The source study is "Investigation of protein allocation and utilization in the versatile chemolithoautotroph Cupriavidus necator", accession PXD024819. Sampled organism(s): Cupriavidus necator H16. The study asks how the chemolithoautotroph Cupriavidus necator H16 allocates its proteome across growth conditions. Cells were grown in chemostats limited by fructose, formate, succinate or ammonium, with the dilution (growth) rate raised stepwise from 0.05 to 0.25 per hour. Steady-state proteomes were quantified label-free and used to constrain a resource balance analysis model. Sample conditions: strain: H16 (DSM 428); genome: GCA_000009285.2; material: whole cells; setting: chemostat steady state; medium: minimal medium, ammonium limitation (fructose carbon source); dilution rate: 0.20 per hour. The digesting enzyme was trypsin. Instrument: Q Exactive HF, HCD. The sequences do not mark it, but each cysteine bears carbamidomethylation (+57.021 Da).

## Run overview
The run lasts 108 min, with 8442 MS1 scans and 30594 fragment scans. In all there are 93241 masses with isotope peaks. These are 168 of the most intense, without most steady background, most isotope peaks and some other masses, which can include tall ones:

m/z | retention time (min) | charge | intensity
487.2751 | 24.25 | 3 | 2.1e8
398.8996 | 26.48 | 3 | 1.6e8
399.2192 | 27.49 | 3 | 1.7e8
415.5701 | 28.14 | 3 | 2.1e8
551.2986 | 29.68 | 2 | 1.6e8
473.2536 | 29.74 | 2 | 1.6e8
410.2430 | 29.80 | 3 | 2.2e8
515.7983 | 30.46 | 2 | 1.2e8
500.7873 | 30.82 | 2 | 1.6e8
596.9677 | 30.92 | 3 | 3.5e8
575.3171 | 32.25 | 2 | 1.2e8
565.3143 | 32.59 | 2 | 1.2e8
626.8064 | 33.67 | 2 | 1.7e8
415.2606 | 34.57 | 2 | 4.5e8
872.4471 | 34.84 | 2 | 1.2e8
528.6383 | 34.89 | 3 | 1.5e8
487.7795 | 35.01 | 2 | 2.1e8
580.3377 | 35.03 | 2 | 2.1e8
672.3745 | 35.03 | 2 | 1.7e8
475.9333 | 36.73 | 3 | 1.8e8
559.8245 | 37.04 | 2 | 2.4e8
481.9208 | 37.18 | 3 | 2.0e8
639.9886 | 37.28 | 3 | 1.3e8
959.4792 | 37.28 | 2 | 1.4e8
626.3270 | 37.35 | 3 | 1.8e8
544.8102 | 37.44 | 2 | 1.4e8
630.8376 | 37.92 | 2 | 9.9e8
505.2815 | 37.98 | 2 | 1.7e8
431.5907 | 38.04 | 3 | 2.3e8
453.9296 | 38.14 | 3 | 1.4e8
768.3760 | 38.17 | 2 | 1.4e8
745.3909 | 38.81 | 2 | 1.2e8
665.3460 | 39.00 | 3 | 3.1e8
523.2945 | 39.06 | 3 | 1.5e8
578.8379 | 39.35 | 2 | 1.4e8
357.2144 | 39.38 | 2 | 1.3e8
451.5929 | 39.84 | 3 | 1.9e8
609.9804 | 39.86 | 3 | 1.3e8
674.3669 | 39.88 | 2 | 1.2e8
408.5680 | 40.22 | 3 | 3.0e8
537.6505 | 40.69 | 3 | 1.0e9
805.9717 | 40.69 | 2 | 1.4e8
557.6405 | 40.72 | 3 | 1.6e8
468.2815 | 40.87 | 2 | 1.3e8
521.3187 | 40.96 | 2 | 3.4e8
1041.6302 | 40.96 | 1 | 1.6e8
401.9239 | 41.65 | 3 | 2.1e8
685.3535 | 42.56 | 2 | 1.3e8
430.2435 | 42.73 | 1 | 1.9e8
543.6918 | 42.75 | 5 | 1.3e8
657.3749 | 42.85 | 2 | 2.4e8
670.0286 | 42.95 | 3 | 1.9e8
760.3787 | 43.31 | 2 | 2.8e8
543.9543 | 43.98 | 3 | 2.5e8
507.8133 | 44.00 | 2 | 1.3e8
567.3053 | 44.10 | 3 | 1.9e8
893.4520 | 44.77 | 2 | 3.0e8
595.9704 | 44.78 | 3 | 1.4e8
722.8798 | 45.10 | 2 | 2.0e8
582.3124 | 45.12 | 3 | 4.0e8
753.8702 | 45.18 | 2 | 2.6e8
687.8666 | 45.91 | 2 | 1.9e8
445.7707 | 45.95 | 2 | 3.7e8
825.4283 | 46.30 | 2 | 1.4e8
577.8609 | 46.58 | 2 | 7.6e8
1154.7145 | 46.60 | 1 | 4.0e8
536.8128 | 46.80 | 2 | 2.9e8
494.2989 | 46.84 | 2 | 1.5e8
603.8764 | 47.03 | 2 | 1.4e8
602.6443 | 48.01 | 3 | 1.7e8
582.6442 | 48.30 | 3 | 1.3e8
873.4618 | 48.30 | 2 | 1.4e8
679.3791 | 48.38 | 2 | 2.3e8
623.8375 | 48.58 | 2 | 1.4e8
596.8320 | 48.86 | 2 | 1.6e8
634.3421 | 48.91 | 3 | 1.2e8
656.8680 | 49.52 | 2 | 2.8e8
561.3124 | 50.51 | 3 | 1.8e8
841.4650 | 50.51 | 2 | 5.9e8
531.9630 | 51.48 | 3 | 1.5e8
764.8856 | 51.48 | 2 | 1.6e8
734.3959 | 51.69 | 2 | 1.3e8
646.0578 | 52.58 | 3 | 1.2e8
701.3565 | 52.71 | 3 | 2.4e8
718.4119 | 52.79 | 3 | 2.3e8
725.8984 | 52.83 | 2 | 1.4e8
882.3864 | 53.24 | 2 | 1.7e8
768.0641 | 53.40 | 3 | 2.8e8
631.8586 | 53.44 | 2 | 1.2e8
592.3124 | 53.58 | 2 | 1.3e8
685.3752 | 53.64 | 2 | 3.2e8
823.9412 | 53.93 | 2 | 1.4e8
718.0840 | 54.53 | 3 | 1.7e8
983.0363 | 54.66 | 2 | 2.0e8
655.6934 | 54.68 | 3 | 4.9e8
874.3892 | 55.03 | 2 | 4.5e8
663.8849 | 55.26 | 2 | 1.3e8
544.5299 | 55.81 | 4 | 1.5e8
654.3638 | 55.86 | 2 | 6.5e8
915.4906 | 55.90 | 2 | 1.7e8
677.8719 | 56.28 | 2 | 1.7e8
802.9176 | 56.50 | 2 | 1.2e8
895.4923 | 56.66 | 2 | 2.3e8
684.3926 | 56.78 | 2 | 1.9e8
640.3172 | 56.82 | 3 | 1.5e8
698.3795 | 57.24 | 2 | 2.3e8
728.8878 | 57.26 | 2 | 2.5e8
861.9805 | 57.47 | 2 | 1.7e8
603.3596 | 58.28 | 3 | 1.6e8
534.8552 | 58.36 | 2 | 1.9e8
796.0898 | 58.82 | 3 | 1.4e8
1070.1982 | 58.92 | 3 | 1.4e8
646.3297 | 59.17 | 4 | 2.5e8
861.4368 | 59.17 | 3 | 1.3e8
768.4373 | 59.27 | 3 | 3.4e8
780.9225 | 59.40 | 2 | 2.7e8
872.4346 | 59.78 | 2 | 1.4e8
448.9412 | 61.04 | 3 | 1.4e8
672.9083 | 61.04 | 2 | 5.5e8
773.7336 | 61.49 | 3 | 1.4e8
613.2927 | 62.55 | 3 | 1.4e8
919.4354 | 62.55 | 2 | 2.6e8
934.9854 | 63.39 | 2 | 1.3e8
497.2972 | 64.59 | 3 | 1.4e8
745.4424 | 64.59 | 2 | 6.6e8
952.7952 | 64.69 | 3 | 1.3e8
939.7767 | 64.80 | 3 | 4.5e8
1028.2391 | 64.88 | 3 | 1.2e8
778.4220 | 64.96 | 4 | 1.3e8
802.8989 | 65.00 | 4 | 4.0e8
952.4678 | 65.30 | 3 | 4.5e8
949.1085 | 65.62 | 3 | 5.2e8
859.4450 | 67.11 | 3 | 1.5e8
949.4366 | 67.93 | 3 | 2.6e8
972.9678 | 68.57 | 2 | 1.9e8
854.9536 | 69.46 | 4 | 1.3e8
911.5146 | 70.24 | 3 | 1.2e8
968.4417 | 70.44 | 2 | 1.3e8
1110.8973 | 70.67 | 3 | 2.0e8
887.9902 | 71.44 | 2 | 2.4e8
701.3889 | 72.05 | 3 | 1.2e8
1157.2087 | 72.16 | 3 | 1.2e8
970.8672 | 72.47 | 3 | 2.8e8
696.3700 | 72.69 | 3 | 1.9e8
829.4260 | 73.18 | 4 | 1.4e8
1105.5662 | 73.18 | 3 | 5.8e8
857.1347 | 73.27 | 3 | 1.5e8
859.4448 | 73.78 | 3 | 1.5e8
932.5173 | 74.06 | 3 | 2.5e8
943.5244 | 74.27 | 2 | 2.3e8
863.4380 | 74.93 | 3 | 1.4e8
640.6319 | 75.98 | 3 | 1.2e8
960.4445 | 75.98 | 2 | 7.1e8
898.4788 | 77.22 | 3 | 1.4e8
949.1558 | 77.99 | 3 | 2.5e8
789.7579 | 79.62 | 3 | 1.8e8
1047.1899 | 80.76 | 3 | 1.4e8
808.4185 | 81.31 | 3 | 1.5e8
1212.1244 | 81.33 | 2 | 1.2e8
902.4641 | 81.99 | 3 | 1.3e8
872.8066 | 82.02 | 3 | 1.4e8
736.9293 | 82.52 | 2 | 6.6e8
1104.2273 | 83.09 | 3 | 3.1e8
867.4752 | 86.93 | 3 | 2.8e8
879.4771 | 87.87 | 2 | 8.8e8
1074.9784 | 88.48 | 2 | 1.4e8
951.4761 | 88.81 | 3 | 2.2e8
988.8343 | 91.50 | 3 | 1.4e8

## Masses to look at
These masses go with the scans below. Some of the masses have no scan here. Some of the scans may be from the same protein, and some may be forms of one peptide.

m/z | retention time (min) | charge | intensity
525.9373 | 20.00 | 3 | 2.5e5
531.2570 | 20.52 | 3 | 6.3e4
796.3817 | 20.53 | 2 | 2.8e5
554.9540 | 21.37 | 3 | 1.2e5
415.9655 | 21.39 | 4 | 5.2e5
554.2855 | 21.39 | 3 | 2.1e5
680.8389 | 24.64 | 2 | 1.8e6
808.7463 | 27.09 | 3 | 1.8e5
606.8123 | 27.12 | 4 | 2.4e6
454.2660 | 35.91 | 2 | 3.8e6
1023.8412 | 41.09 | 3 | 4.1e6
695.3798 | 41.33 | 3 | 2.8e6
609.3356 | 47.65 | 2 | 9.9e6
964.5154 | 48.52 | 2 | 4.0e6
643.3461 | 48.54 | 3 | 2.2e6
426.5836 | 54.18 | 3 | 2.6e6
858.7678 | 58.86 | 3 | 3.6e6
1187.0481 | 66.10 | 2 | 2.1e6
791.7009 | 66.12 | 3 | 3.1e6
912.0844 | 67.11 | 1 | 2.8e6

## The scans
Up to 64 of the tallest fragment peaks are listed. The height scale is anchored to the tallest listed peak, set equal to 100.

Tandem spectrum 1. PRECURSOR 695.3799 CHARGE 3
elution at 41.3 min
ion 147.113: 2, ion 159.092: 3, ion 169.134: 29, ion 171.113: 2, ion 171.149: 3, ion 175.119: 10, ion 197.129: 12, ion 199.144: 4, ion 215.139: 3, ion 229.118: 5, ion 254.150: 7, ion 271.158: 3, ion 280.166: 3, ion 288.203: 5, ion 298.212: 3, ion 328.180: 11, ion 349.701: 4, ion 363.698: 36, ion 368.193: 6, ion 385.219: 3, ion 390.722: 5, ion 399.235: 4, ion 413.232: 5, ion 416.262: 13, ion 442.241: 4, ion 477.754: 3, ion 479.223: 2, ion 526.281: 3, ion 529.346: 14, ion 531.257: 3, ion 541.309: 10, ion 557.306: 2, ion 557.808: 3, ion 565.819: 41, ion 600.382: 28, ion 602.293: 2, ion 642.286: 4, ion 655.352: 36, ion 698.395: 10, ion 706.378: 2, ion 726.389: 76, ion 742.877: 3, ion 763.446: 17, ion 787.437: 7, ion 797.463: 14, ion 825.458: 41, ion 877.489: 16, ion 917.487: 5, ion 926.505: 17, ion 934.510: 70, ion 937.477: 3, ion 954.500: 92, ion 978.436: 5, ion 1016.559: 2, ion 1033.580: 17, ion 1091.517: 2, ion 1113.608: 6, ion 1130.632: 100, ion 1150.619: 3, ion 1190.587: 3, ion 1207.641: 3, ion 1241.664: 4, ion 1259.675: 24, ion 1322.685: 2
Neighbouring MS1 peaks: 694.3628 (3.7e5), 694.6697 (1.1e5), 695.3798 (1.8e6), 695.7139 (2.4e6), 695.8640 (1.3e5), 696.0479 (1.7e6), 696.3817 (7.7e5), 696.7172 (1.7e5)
Rank 1: REVGVNAVEPVGNYAIQIR
P(correct): 0.99
Protein: DUF971 domain-containing protein (H16_A0444, Q0KEH7)
Fragment ions:
- int PV-28, 169.134
- int AV, 171.113
- y1, 175.119
- int PV, 197.129
- int EV, 229.118
- int PVG, 254.150
- b5^2+, 271.158
- y2, 288.203
- b6^2+, 328.180
- b7^2+, 363.698
- b3-17, 368.193
- b3, 385.219
- y3-17, 399.235
- b8^2+, 413.232
- y3, 416.262
- b4, 442.241
- b9^2+, 477.754
- b10^2+, 526.281
- y4, 529.346
- int PVGNY, 531.257
- b5, 541.309
- y10-17^2+, 557.306
- y10^2+, 565.819
- y5, 600.382
- int PVGNYA, 602.293
- b6, 655.352
- a7, 698.395
- b7, 726.389
- b14^2+, 742.877
- y6, 763.446
- a8, 797.463
- b8, 825.458
- y7, 877.489
- y8-17, 917.487
- a9, 926.505
- y8, 934.510
- b9-17, 937.477
- b9, 954.500
- y9-17, 1016.559
- y9, 1033.580
- y10-17, 1113.608
- y10, 1130.632
- b11, 1150.619
- b12, 1207.641
- y11-18, 1241.664
- y11, 1259.675

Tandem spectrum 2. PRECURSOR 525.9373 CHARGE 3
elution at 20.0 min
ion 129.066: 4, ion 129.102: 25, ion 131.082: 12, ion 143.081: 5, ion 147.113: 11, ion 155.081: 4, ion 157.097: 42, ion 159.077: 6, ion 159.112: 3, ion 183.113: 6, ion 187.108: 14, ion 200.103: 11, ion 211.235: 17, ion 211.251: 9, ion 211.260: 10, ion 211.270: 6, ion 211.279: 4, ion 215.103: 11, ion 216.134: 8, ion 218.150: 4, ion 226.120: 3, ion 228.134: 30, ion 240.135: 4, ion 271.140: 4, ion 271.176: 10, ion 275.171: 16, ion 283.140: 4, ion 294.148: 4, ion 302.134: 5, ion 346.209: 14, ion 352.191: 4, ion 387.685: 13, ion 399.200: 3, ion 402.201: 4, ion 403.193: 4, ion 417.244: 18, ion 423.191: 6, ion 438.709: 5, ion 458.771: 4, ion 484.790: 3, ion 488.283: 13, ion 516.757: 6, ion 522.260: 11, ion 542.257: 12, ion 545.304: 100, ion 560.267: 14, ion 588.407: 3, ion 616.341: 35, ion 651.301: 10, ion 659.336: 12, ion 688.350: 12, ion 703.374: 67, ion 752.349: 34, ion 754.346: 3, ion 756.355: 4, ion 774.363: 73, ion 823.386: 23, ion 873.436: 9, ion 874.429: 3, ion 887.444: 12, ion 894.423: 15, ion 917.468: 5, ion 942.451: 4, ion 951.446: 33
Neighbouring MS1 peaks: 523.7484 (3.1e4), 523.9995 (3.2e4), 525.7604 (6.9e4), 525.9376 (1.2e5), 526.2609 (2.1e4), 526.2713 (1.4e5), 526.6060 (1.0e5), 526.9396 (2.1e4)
Rank 1: SKADASVDVSAGAAAGAK
P(correct): 0.99
Protein: Late embryogenesis abundant protein (H16_A0152, Q0KFB7)
Fragment ions:
- int AG, 129.066
- y1-18, 129.102
- int AS-28, 131.082
- int AA, 143.081
- y1, 147.113
- int AS, 159.077
- int SV-28, 159.112
- int SV, 187.108
- int AGA, 200.103
- int VD, 215.103
- b2, 216.134
- y2, 218.150
- int AGAA, 271.140
- y3, 275.171
- int SVD, 302.134
- y4, 346.209
- y9^2+, 352.191
- b8^2+, 387.685
- b4, 402.201
- y5, 417.244
- y6, 488.283
- b6-18, 542.257
- y7, 545.304
- b6, 560.267
- y8, 616.341
- b7, 659.336
- y9, 703.374
- b8-18, 756.355
- b8, 774.363
- b9, 873.436
- y11, 917.468
- b10-18, 942.451
Likely co-fragmented peptide: VGAATEVEM[Oxidation]K (2+), giving b2 157.097, b3 228.134, y2 294.148, y3 423.191, y4 522.260, y5 651.301, y6 752.349, y7 823.386, y8 894.423, y9 951.446

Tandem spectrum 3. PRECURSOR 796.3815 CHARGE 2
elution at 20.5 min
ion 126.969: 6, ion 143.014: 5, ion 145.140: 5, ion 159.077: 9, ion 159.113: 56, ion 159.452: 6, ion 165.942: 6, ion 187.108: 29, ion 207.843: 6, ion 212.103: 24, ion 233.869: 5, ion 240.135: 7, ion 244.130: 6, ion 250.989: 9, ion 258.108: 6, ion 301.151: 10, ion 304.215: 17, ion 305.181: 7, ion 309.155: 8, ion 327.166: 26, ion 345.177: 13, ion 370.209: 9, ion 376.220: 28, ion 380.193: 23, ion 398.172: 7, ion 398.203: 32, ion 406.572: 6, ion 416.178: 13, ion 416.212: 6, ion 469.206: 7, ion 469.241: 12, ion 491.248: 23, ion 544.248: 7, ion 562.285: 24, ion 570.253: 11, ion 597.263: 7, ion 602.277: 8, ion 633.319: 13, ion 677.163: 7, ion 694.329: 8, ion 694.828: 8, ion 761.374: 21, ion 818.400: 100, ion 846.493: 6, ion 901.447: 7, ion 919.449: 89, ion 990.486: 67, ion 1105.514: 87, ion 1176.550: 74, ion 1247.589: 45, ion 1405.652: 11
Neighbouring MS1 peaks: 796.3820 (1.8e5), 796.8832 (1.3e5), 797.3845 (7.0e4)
Rank 1: SVGTAADATGGAAADAGTK
P(correct): 0.99
Protein: Late embryogenesis abundant protein (H16_A0152, Q0KFB7)
Fragment ions:
- int GT, 159.077
- a2, 159.113
- b2, 187.108
- b3, 244.130
- int AAD, 258.108
- int GTAA, 301.151
- y3, 305.181
- b4-18, 327.166
- b4, 345.177
- y4, 376.220
- b5-18, 398.203
- b5, 416.212
- b6-18, 469.241
- y5, 491.248
- y13-18^2+, 544.248
- y6, 562.285
- b7, 602.277
- y7, 633.319
- y17-18^2+, 694.329
- y17-18^2+ isotope, 694.828
- y9, 761.374
- y10, 818.400
- y11-18, 901.447
- y11, 919.449
- y12, 990.486
- y13, 1105.514
- y14, 1176.550
- y15, 1247.589
- y17, 1405.652

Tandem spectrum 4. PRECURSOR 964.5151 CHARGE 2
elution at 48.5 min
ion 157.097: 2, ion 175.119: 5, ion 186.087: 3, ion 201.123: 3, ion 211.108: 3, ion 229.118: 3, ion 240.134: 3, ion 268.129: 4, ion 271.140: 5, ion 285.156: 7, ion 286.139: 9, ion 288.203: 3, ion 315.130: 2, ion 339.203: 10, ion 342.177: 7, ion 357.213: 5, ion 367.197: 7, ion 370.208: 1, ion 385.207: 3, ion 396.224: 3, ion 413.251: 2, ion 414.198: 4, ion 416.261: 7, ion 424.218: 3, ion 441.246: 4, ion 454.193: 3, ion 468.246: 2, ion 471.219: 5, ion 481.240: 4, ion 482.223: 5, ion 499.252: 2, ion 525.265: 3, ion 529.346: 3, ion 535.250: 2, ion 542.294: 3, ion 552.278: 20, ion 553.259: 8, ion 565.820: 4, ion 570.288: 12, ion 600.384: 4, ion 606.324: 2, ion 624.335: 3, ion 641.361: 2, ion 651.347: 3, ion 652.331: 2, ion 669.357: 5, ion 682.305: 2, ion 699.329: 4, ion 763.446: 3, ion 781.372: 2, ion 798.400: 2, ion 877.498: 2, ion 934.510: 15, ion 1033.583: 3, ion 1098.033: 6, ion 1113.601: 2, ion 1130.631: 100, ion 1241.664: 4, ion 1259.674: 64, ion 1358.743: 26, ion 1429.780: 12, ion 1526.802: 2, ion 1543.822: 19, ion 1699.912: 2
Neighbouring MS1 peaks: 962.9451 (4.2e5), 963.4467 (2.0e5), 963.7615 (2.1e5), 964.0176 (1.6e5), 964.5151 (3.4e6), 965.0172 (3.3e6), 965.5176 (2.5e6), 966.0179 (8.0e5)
Against scan 1, this peptide measures about 156.10 Da lighter. The peaks in common include scan 1's y4, y5, y6, y8, y9, y10, y10^2+ and y11. Moved by the same mass: scan 1's b3 to 229.118 (b2 here), b4 to 286.139 (b3 here), b5 to 385.207 (b4 here), b6 to 499.252 (b5 here), b7 to 570.288 (b6 here).
Rank 1: EVGVNAVEPVGNYAIQIR
P(correct): 0.99
Protein: DUF971 domain-containing protein (H16_A0444, Q0KEH7)
Fragment ions:
- int VG, 157.097
- y1, 175.119
- int NA, 186.087
- a2, 201.123
- b2-18, 211.108
- b2, 229.118
- b3-18, 268.129
- int GVN, 271.140
- int VNA, 285.156
- b3, 286.139
- y2, 288.203
- int GVNA, 342.177
- a4, 357.213
- b4-18, 367.197
- int VGVN, 370.208
- b4, 385.207
- int NAVE, 414.198
- y3, 416.261
- b5-18, 481.240
- b5-17, 482.223
- b5, 499.252
- y4, 529.346
- a6, 542.294
- b6-18, 552.278
- b6-17, 553.259
- y10^2+, 565.820
- b6, 570.288
- y5, 600.384
- a7, 641.361
- b7-18, 651.347
- b7-17, 652.331
- b7, 669.357
- y6, 763.446
- b8-17, 781.372
- b8, 798.400
- y8, 934.510
- y9, 1033.583
- y10-17, 1113.601
- y10, 1130.631
- y11-18, 1241.664
- y11, 1259.674
- y12, 1358.743
- y13, 1429.780
- y14-17, 1526.802
- y14, 1543.822
- y16, 1699.912

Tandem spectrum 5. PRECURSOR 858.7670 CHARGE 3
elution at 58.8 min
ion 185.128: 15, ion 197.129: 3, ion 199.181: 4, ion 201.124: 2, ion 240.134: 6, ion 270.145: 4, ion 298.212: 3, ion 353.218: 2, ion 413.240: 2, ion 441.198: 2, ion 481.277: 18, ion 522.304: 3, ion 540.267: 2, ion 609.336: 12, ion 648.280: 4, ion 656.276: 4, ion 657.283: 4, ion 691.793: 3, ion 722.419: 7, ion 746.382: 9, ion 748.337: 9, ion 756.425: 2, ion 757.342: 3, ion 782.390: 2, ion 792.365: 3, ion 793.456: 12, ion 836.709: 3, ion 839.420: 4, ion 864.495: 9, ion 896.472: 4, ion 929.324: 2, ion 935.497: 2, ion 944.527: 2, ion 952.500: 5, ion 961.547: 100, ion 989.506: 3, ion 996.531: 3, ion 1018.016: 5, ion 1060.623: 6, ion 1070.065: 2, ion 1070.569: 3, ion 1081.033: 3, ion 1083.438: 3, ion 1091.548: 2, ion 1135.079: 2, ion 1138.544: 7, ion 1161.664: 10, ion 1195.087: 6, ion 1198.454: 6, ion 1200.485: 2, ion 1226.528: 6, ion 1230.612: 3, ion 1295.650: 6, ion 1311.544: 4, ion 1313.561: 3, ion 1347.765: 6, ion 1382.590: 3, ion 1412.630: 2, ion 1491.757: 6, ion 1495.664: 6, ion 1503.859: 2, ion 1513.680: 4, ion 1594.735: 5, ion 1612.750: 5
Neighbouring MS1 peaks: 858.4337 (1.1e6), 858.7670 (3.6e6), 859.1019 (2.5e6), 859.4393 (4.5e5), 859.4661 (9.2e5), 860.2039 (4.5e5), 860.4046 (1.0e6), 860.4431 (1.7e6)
Rank 1: IAIDCMGGDHGVSVTVPAAISFLSR picked at isotope +1
P(correct): 0.99
Protein: Phosphate acyltransferase (plsX, Q0K8L8)
Fragment ions:
- b2, 185.128
- int VP, 197.129
- int VT, 201.124
- int PAA, 240.134
- b3, 298.212
- int PAAI, 353.218
- b4, 413.240
- y9^2+, 481.277
- y4, 522.304
- y5, 609.336
- b13-18^2+, 648.280
- b13^2+, 657.283
- y6, 722.419
- b15-18^2+, 748.337
- b15^2+, 757.342
- y7, 793.456
- y8, 864.495
- y19^2+, 935.497
- y9-17, 944.527
- y9, 961.547
- y10, 1060.623
- y21^2+, 1081.033
- y22^2+, 1138.544
- y11, 1161.664
- y23^2+, 1195.087
- b12, 1226.528
- y24^2+, 1230.612
- b13, 1313.561
- y13, 1347.765
- b14, 1412.630
- b15-18, 1495.664
- y15, 1503.859
- b15, 1513.680
- b16-18, 1594.735
- b16, 1612.750

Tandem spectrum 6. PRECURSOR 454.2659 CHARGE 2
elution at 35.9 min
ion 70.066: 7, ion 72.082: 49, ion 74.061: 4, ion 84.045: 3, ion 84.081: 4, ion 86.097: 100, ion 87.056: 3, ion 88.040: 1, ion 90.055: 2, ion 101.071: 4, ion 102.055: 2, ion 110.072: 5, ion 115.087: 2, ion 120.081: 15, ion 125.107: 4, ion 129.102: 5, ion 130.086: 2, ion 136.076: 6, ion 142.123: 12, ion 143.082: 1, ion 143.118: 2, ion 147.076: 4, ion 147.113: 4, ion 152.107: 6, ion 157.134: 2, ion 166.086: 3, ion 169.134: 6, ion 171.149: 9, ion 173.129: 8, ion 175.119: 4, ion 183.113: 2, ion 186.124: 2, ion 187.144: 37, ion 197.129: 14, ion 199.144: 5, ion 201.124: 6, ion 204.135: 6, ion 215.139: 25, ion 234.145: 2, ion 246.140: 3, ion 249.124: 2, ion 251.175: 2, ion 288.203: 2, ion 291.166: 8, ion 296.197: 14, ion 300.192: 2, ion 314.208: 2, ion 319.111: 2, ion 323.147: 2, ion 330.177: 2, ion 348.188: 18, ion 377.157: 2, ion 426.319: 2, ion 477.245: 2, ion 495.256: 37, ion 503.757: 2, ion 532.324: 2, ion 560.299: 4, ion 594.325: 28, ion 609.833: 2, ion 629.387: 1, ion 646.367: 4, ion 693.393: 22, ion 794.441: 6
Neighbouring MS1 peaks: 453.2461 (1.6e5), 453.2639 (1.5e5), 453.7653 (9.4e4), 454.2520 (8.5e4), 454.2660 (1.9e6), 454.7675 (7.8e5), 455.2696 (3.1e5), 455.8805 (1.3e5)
Rank 1: LTVVFGSGK
P(correct): 0.99
Protein: Uncharacterized protein (H16_A2791, Q0K801)
Fragment ions:
- imm V, 72.082
- imm T, 74.061
- imm K-17, 84.081
- imm L/I, 86.097
- imm F, 120.081
- y1-18, 129.102
- y1-17, 130.086
- y1, 147.113
- y4-17^2+, 166.086
- int VV-28, 171.149
- int TV-28, 173.129
- int TV-18, 183.113
- y2-18, 186.124
- a2, 187.144
- b2-18, 197.129
- int VV, 199.144
- int TV, 201.124
- y2, 204.135
- b2, 215.139
- y3, 291.166
- b3-18, 296.197
- int TVV, 300.192
- b3, 314.208
- y4-18, 330.177
- y4, 348.188
- y5-18, 477.245
- y5, 495.256
- y6, 594.325
- y7, 693.393
- y8, 794.441

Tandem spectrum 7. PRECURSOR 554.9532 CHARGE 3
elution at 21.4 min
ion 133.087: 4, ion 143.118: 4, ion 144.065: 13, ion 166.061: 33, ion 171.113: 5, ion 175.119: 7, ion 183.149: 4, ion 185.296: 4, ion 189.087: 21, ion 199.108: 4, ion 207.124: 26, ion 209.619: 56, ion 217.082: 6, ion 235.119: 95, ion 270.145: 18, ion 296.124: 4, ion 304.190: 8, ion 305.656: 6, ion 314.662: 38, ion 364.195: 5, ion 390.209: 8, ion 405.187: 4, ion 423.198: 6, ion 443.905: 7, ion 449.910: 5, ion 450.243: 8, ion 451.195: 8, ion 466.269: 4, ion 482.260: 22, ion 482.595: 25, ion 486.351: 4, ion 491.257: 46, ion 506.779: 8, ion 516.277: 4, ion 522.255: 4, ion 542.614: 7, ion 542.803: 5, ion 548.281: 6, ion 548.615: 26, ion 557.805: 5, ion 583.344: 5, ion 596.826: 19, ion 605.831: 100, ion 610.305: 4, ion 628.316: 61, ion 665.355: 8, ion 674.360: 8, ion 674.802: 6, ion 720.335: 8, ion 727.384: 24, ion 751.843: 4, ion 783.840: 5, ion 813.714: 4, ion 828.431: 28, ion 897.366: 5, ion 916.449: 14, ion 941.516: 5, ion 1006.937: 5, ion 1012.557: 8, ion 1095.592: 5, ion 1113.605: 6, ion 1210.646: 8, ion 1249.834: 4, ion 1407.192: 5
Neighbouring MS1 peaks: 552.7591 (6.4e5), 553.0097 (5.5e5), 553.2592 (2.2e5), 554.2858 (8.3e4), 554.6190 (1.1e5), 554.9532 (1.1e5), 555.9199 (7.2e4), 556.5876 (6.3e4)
Rank 1: DTPHPTALTVHTQSR picked at isotope +2
P(correct): 0.99
Protein: DUF971 domain-containing protein (H16_A0444, Q0KEH7)
Fragment ions:
- int TP-28, 171.113
- y1, 175.119
- a2, 189.087
- int TP, 199.108
- int PH-28, 207.124
- b2, 217.082
- int PH, 235.119
- int PTA, 270.145
- b3-18, 296.124
- y5-18^2+, 305.656
- y5^2+, 314.662
- y6^2+, 364.195
- y3, 390.209
- a4, 423.198
- y12^3+, 449.910
- y12^3+ isotope, 450.243
- b4, 451.195
- y13^3+, 482.260
- y13^3+ isotope, 482.595
- y4, 491.257
- y9^2+, 506.779
- p-18^3+, 548.281
- p-17^3+, 548.615
- int PTALTV, 583.344
- y11-18^2+, 596.826
- y11^2+, 605.831
- y5-18, 610.305
- y5, 628.316
- y12-18^2+, 665.355
- y12^2+, 674.360
- b7, 720.335
- y6, 727.384
- y7, 828.431
- b9-18, 916.449
- y8, 941.516
- y9, 1012.557
- y10-18, 1095.592
- y10, 1113.605
- y11, 1210.646

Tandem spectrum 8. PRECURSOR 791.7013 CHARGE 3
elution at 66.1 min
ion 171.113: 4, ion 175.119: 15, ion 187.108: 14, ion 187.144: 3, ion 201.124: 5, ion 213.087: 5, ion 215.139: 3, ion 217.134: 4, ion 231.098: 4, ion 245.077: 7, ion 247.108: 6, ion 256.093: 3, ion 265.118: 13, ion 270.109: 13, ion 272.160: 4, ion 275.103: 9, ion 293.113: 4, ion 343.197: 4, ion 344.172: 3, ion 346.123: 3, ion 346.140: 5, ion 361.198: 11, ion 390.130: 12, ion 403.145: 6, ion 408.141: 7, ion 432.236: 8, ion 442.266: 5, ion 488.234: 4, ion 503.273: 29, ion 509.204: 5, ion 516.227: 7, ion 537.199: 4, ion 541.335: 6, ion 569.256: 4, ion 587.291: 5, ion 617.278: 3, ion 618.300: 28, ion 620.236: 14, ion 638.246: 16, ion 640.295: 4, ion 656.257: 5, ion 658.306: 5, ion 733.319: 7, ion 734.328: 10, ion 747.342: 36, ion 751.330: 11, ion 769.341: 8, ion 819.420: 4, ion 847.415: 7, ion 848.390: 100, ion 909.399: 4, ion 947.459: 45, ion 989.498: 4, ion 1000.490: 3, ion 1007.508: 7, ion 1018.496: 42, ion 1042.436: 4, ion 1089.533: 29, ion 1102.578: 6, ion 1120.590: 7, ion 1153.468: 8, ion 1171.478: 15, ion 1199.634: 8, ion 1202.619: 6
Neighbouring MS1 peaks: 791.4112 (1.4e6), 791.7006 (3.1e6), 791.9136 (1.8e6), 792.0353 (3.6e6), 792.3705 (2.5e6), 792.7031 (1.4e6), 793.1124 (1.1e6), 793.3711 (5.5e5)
Rank 1: EYDFTIGTDELAAVTEDAAWR
P(correct): 0.99
Protein: Uncharacterized protein (H16_A2791, Q0K801)
Fragment ions:
- int IG, 171.113
- y1, 175.119
- int TI-28, 187.144
- int VT, 201.124
- int TE-18, 213.087
- int TI, 215.139
- int TE, 231.098
- int DE, 245.077
- a2, 265.118
- int TIG, 272.160
- b2-18, 275.103
- b2, 293.113
- int AAVT, 343.197
- y2-17, 344.172
- int TDE, 346.123
- y2, 361.198
- b3-18, 390.130
- int GTDE, 403.145
- b3, 408.141
- y3, 432.236
- y4, 503.273
- b4-18, 537.199
- y5, 618.300
- b5-18, 638.246
- b5, 656.257
- y6, 747.342
- b6-18, 751.330
- b6, 769.341
- y7, 848.390
- b8-18, 909.399
- y8, 947.459
- y9-18, 1000.490
- y9, 1018.496
- b9, 1042.436
- y10, 1089.533
- b10-18, 1153.468
- b10, 1171.478
- y11, 1202.619

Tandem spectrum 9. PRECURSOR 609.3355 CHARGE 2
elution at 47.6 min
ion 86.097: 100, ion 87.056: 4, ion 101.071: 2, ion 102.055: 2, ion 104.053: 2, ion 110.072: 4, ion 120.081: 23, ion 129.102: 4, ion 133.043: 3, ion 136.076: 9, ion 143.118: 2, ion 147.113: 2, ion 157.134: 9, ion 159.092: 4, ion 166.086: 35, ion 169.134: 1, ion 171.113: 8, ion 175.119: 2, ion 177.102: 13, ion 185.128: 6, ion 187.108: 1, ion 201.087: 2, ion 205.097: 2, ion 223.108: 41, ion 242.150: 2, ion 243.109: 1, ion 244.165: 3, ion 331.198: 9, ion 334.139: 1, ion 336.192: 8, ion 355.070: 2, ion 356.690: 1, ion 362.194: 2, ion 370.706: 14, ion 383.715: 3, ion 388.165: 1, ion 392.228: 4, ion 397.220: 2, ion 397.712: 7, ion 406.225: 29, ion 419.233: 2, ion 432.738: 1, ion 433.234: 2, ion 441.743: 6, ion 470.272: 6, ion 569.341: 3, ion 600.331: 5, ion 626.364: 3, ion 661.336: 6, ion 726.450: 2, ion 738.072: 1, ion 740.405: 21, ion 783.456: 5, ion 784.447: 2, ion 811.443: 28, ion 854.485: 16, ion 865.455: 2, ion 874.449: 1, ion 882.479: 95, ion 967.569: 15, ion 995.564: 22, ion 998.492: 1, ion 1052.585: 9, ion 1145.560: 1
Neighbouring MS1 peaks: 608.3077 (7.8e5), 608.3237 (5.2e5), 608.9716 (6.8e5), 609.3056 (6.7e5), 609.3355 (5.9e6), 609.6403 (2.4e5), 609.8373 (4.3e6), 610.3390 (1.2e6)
Rank 1: VRVDVGNAAIGF
P(correct): 0.99
Protein: Uncharacterized protein (H16_A2791, Q0K801)
Fragment ions:
- imm L/I, 86.097
- imm N, 87.056
- imm F, 120.081
- int IG-28, 143.118
- int AI-28, 157.134
- y1, 166.086
- int IG, 171.113
- int AI, 185.128
- y2-18, 205.097
- y2, 223.108
- int AIG, 242.150
- int GNA, 243.109
- y3, 336.192
- b7-17^2+, 362.194
- b7^2+, 370.706
- b8-18^2+, 397.220
- b8-17^2+, 397.712
- b8^2+, 406.225
- b9-18^2+, 432.738
- b9-17^2+, 433.234
- b9^2+, 441.743
- b4, 470.272
- b5, 569.341
- p-18^2+, 600.331
- b6, 626.364
- b7, 740.405
- b8, 811.443
- a9, 854.485
- b9-17, 865.455
- b9, 882.479
- a10, 967.569
- b10, 995.564
- b11, 1052.585

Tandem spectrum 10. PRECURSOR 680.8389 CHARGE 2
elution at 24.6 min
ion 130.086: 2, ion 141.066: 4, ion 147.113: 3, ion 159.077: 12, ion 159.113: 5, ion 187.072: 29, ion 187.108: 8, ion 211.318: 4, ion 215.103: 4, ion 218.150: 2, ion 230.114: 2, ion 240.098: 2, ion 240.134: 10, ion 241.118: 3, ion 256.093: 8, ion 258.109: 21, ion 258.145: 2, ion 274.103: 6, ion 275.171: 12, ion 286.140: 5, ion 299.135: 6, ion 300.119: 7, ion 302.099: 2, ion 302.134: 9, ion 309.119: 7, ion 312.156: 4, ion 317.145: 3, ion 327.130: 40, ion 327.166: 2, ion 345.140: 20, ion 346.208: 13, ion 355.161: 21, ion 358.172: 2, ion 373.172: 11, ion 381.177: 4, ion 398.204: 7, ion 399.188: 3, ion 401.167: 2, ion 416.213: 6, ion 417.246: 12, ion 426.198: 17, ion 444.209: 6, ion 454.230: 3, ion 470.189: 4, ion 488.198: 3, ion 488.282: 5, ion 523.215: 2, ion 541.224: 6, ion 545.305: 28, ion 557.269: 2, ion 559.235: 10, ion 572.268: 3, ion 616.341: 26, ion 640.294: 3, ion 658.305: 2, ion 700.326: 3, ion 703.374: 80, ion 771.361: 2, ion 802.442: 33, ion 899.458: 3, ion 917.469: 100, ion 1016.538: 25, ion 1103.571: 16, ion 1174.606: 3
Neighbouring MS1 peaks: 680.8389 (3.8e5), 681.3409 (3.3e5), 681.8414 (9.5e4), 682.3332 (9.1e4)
Against scan 2, this peptide measures about 215.13 Da lighter. Shared peaks include scan 2's y3, y4, y5, y6, y7, y8, y9 and y11. Shifted by that mass: scan 2's b4 to 187.072 (b2 here), b6 to 345.140 (b4 here), b7 to 444.209 (b5 here), b8 to 559.235 (b6 here), b9 to 658.305 (b7 here).
Rank 1: ADASVDVSAGAAAGAK
P(correct): 0.99
Protein: Late embryogenesis abundant protein (H16_A0152, Q0KFB7)
Fragment ions:
- y1-17, 130.086
- y1, 147.113
- a2, 159.077
- int SV-28, 159.113
- b2, 187.072
- int SV, 187.108
- int VD, 215.103
- y2, 218.150
- a3, 230.114
- b3-18, 240.098
- int DAS-18, 256.093
- b3, 258.109
- y3-17, 258.145
- int DAS, 274.103
- y3, 275.171
- int SVD, 302.134
- a4, 317.145
- b4-18, 327.130
- b4, 345.140
- y4, 346.208
- int DASV, 373.172
- a5, 416.213
- y5, 417.246
- b5-18, 426.198
- b5, 444.209
- y6, 488.282
- b6-18, 541.224
- y7, 545.305
- b6, 559.235
- y8, 616.341
- b7-18, 640.294
- b7, 658.305
- y9, 703.374
- y10, 802.442
- y11-18, 899.458
- y11, 917.469
- y12, 1016.538
- y13, 1103.571
- y14, 1174.606

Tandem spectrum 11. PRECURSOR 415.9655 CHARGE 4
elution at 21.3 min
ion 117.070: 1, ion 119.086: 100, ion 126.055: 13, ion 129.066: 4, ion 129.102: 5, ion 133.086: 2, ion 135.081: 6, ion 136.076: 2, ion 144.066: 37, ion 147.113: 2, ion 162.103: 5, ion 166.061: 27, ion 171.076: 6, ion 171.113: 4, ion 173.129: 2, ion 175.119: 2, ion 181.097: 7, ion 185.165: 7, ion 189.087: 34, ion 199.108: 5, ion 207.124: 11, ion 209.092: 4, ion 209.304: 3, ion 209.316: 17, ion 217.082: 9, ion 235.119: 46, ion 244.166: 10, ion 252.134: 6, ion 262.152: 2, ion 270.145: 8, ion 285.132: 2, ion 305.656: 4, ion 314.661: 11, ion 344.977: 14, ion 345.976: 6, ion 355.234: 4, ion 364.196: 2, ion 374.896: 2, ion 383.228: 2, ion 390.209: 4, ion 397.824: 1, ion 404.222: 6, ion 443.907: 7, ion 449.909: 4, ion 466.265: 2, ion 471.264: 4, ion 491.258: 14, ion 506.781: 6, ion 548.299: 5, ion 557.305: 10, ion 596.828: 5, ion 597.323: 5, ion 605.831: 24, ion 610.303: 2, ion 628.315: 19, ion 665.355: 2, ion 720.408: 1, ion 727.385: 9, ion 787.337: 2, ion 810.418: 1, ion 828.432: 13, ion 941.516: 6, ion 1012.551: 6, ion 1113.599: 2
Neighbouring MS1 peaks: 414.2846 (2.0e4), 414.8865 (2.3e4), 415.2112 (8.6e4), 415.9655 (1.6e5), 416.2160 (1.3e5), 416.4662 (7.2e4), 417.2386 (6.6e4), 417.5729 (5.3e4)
Rank 1: DTPHPTALTVHTQSR
P(correct): 0.99
Protein: DUF971 domain-containing protein (H16_A0444, Q0KEH7)
Fragment ions:
- y1, 175.119
- a2, 189.087
- b2, 217.082
- int PTA-18, 252.134
- y2, 262.152
- int PTA, 270.145
- y5-18^2+, 305.656
- y5^2+, 314.661
- y6^2+, 364.196
- int PTAL, 383.228
- y3, 390.209
- y11^3+, 404.222
- y12^3+, 449.909
- y8^2+, 471.264
- y4, 491.258
- y9^2+, 506.781
- y10-18^2+, 548.299
- y10^2+, 557.305
- y11-18^2+, 596.828
- y11-17^2+, 597.323
- y11^2+, 605.831
- y5-18, 610.303
- y5, 628.315
- y12-18^2+, 665.355
- y6, 727.385
- y7-18, 810.418
- y7, 828.432
- y8, 941.516
- y9, 1012.551
- y10, 1113.599

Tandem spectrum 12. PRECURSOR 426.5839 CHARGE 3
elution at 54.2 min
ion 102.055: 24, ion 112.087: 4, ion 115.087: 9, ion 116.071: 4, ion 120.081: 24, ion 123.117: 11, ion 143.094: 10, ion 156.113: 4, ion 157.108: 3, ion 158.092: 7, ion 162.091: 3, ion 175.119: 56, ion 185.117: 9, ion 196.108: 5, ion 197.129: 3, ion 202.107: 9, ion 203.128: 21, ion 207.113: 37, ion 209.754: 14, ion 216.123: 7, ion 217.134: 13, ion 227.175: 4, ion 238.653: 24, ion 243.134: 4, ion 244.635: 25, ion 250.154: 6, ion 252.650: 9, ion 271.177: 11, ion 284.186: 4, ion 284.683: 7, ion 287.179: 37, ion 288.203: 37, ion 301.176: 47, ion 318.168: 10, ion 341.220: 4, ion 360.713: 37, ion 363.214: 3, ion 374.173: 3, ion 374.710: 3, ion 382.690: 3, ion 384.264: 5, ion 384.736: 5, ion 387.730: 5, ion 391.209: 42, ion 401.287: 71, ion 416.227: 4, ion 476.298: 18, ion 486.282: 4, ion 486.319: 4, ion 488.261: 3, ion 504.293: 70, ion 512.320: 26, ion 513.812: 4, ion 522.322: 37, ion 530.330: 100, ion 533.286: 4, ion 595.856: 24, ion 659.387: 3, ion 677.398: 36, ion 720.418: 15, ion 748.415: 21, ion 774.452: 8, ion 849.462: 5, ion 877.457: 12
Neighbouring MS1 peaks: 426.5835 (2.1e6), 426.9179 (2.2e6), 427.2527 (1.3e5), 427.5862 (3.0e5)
Rank 1: SFRLPFELLR
P(correct): 0.99
Protein: DUF971 domain-containing protein (H16_A0444, Q0KEH7)
Fragment ions:
- imm E, 102.055
- imm R-17, 112.087
- imm F, 120.081
- y1-18, 157.108
- y1-17, 158.092
- y1, 175.119
- b3^2+, 196.108
- a2, 207.113
- int LL, 227.175
- int EL, 243.134
- b4^2+, 252.650
- y2-17, 271.177
- y2, 288.203
- b5^2+, 301.176
- a3, 363.214
- int PFE, 374.173
- b6^2+, 374.710
- y3-17, 384.264
- y6^2+, 387.730
- b3, 391.209
- y3, 401.287
- a4, 476.298
- b4-18, 486.282
- b4, 504.293
- y4-18, 512.320
- y8-17^2+, 513.812
- y8^2+, 522.322
- y4, 530.330
- y9^2+, 595.856
- y5-18, 659.387
- y5, 677.398
- a6, 720.418
- b6, 748.415
- y6, 774.452
- a7, 849.462
- b7, 877.457

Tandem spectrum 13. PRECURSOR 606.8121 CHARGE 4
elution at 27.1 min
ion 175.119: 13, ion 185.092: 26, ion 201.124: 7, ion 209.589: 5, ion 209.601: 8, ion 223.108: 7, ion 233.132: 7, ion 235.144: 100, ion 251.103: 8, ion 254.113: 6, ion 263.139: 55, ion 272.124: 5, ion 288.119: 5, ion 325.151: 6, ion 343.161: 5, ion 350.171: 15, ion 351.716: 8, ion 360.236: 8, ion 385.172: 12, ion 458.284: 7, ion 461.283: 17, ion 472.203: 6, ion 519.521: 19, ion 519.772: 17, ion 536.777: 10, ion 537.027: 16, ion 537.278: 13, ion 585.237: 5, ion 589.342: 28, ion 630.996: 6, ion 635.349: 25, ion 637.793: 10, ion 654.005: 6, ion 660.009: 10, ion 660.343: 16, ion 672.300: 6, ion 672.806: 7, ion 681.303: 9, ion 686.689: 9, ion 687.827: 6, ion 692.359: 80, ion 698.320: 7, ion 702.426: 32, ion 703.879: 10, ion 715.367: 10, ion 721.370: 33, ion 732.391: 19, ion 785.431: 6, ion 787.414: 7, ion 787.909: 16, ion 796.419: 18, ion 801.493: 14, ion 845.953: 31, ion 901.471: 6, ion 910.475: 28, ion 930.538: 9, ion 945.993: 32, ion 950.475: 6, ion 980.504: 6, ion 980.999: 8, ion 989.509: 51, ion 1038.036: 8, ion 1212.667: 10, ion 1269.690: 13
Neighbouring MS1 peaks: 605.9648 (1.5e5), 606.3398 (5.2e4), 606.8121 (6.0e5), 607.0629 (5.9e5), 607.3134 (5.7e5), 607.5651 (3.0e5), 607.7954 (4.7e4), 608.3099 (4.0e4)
Rank 1: VYSPSAEVQGHGPGQEVLQTGKR
P(correct): 0.99
Protein: DUF971 domain-containing protein (H16_A0444, Q0KEH7)
Fragment ions:
- y1, 175.119
- int SP, 185.092
- int YS-28, 223.108
- a2, 235.144
- int YS, 251.103
- int SPS-18, 254.113
- b2, 263.139
- int SPS, 272.124
- int SAE, 288.119
- int SPSA, 343.161
- b3, 350.171
- y6^2+, 351.716
- y3, 360.236
- int PSAE, 385.172
- y4, 461.283
- y20^4+, 519.521
- y20^4+ isotope, 519.772
- y5, 589.342
- y18^3+, 630.996
- y12^2+, 635.349
- y19^3+, 660.009
- y19^3+ isotope, 660.343
- y20^3+, 692.359
- y6, 702.426
- y13^2+, 703.879
- y21^3+, 721.370
- y14^2+, 732.391
- y15-18^2+, 787.414
- y15-17^2+, 787.909
- y15^2+, 796.419
- y7, 801.493
- y16^2+, 845.953
- y17-18^2+, 901.471
- y17^2+, 910.475
- y8, 930.538
- y18^2+, 945.993
- y19-18^2+, 980.504
- y19-17^2+, 980.999
- y19^2+, 989.509
- y20^2+, 1038.036
- y11, 1212.667
- y12, 1269.690

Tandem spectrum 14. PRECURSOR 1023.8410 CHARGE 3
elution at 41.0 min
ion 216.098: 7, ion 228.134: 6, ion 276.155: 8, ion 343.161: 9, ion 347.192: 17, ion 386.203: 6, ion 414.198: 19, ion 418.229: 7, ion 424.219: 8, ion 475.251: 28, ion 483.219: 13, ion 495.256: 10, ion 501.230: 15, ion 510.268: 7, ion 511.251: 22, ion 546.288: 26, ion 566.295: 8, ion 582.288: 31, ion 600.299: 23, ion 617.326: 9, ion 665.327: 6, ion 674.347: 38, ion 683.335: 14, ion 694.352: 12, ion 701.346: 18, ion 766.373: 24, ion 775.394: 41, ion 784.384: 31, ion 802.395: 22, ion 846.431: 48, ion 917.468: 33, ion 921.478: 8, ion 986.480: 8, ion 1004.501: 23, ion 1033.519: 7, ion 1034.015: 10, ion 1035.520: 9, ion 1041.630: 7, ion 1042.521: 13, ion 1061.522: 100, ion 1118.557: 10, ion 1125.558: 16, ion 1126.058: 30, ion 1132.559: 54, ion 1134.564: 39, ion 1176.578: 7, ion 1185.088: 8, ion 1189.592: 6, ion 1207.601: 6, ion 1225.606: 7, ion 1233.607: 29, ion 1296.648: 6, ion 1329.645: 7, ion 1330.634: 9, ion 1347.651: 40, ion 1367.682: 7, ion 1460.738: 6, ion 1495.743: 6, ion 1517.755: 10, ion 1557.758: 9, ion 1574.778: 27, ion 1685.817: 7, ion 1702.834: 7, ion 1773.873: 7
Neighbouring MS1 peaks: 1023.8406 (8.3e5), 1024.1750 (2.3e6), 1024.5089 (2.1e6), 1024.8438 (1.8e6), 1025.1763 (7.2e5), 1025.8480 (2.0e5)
Rank 1: ADVGASVTTPSPAAAAQGGLNTAGSAATGAAGAAEK
P(correct): 0.99
Protein: Late embryogenesis abundant protein (H16_A0152, Q0KFB7)
Fragment ions:
- int NT, 216.098
- int LN, 228.134
- y2, 276.155
- b4, 343.161
- y3, 347.192
- a5, 386.203
- b5, 414.198
- y4, 418.229
- int PSPAA, 424.219
- y5, 475.251
- b6-18, 483.219
- int PSPAAA, 495.256
- b6, 501.230
- int PAAAAQ, 510.268
- y6, 546.288
- b7-18, 582.288
- b7, 600.299
- y7, 617.326
- y16-18^2+, 665.327
- y8, 674.347
- b8-18, 683.335
- b8, 701.346
- y9, 775.394
- b9-18, 784.384
- b9, 802.395
- y10, 846.431
- y11, 917.468
- b11, 986.480
- y12, 1004.501
- y25-18^2+, 1033.519
- y25-17^2+, 1034.015
- y25^2+, 1042.521
- y13, 1061.522
- y27-18^2+, 1125.558
- y27-17^2+, 1126.058
- y14, 1132.559
- y27^2+, 1134.564
- y28-17^2+, 1176.578
- y28^2+, 1185.088
- b14-18, 1207.601
- b14, 1225.606
- y15, 1233.607
- b15, 1296.648
- y16-18, 1329.645
- y16-17, 1330.634
- y16, 1347.651
- b16, 1367.682
- y17, 1460.738
- b17, 1495.743
- y18, 1517.755
- y19-17, 1557.758
- y19, 1574.778
- y20-17, 1685.817
- y20, 1702.834
- y21, 1773.873

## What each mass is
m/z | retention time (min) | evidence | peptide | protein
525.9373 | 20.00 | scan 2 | SKADASVDVSAGAAAGAK | Late embryogenesis abundant protein (Q0KFB7)
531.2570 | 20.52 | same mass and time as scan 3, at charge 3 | SVGTAADATGGAAADAGTK | Late embryogenesis abundant protein (Q0KFB7)
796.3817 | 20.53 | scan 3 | SVGTAADATGGAAADAGTK | Late embryogenesis abundant protein (Q0KFB7)
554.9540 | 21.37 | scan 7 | DTPHPTALTVHTQSR picked at isotope +2 | DUF971 domain-containing protein (Q0KEH7)
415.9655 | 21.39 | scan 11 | DTPHPTALTVHTQSR | DUF971 domain-containing protein (Q0KEH7)
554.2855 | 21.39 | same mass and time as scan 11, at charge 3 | DTPHPTALTVHTQSR | DUF971 domain-containing protein (Q0KEH7)
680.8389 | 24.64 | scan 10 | ADASVDVSAGAAAGAK | Late embryogenesis abundant protein (Q0KFB7)
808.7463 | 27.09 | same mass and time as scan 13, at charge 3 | VYSPSAEVQGHGPGQEVLQTGKR | DUF971 domain-containing protein (Q0KEH7)
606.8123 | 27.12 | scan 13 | VYSPSAEVQGHGPGQEVLQTGKR | DUF971 domain-containing protein (Q0KEH7)
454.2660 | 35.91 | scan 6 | LTVVFGSGK | Uncharacterized protein (Q0K801)
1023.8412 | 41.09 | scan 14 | ADVGASVTTPSPAAAAQGGLNTAGSAATGAAGAAEK | Late embryogenesis abundant protein (Q0KFB7)
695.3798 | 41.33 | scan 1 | REVGVNAVEPVGNYAIQIR | DUF971 domain-containing protein (Q0KEH7)
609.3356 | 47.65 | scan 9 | VRVDVGNAAIGF | Uncharacterized protein (Q0K801)
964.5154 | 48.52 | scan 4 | EVGVNAVEPVGNYAIQIR | DUF971 domain-containing protein (Q0KEH7)
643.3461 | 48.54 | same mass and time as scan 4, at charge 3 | EVGVNAVEPVGNYAIQIR | DUF971 domain-containing protein (Q0KEH7)
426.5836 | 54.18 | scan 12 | SFRLPFELLR | DUF971 domain-containing protein (Q0KEH7)
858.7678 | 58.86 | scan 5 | IAIDCMGGDHGVSVTVPAAISFLSR picked at isotope +1 | plsX
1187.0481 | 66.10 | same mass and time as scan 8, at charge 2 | EYDFTIGTDELAAVTEDAAWR | Uncharacterized protein (Q0K801)
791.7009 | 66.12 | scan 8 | EYDFTIGTDELAAVTEDAAWR | Uncharacterized protein (Q0K801)
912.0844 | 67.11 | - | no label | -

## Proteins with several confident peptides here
- Scans 1, 4, 7, 11, 12 and 13: 5 peptides of DUF971 domain-containing protein (H16_A0444, Q0KEH7). These scans cover residues 7-21 and 32-82 of its 140 residues.
- Scans 2, 3, 10 and 14: 4 peptides of Late embryogenesis abundant protein (H16_A0152, Q0KFB7). These scans cover residues 33-68, 102-120 and 134-151 of its 153 residues.
- Scans 6, 8 and 9: 3 peptides of Uncharacterized protein (H16_A2791, Q0K801). These scans cover residues 5-34 and 95-106 of its 106 residues.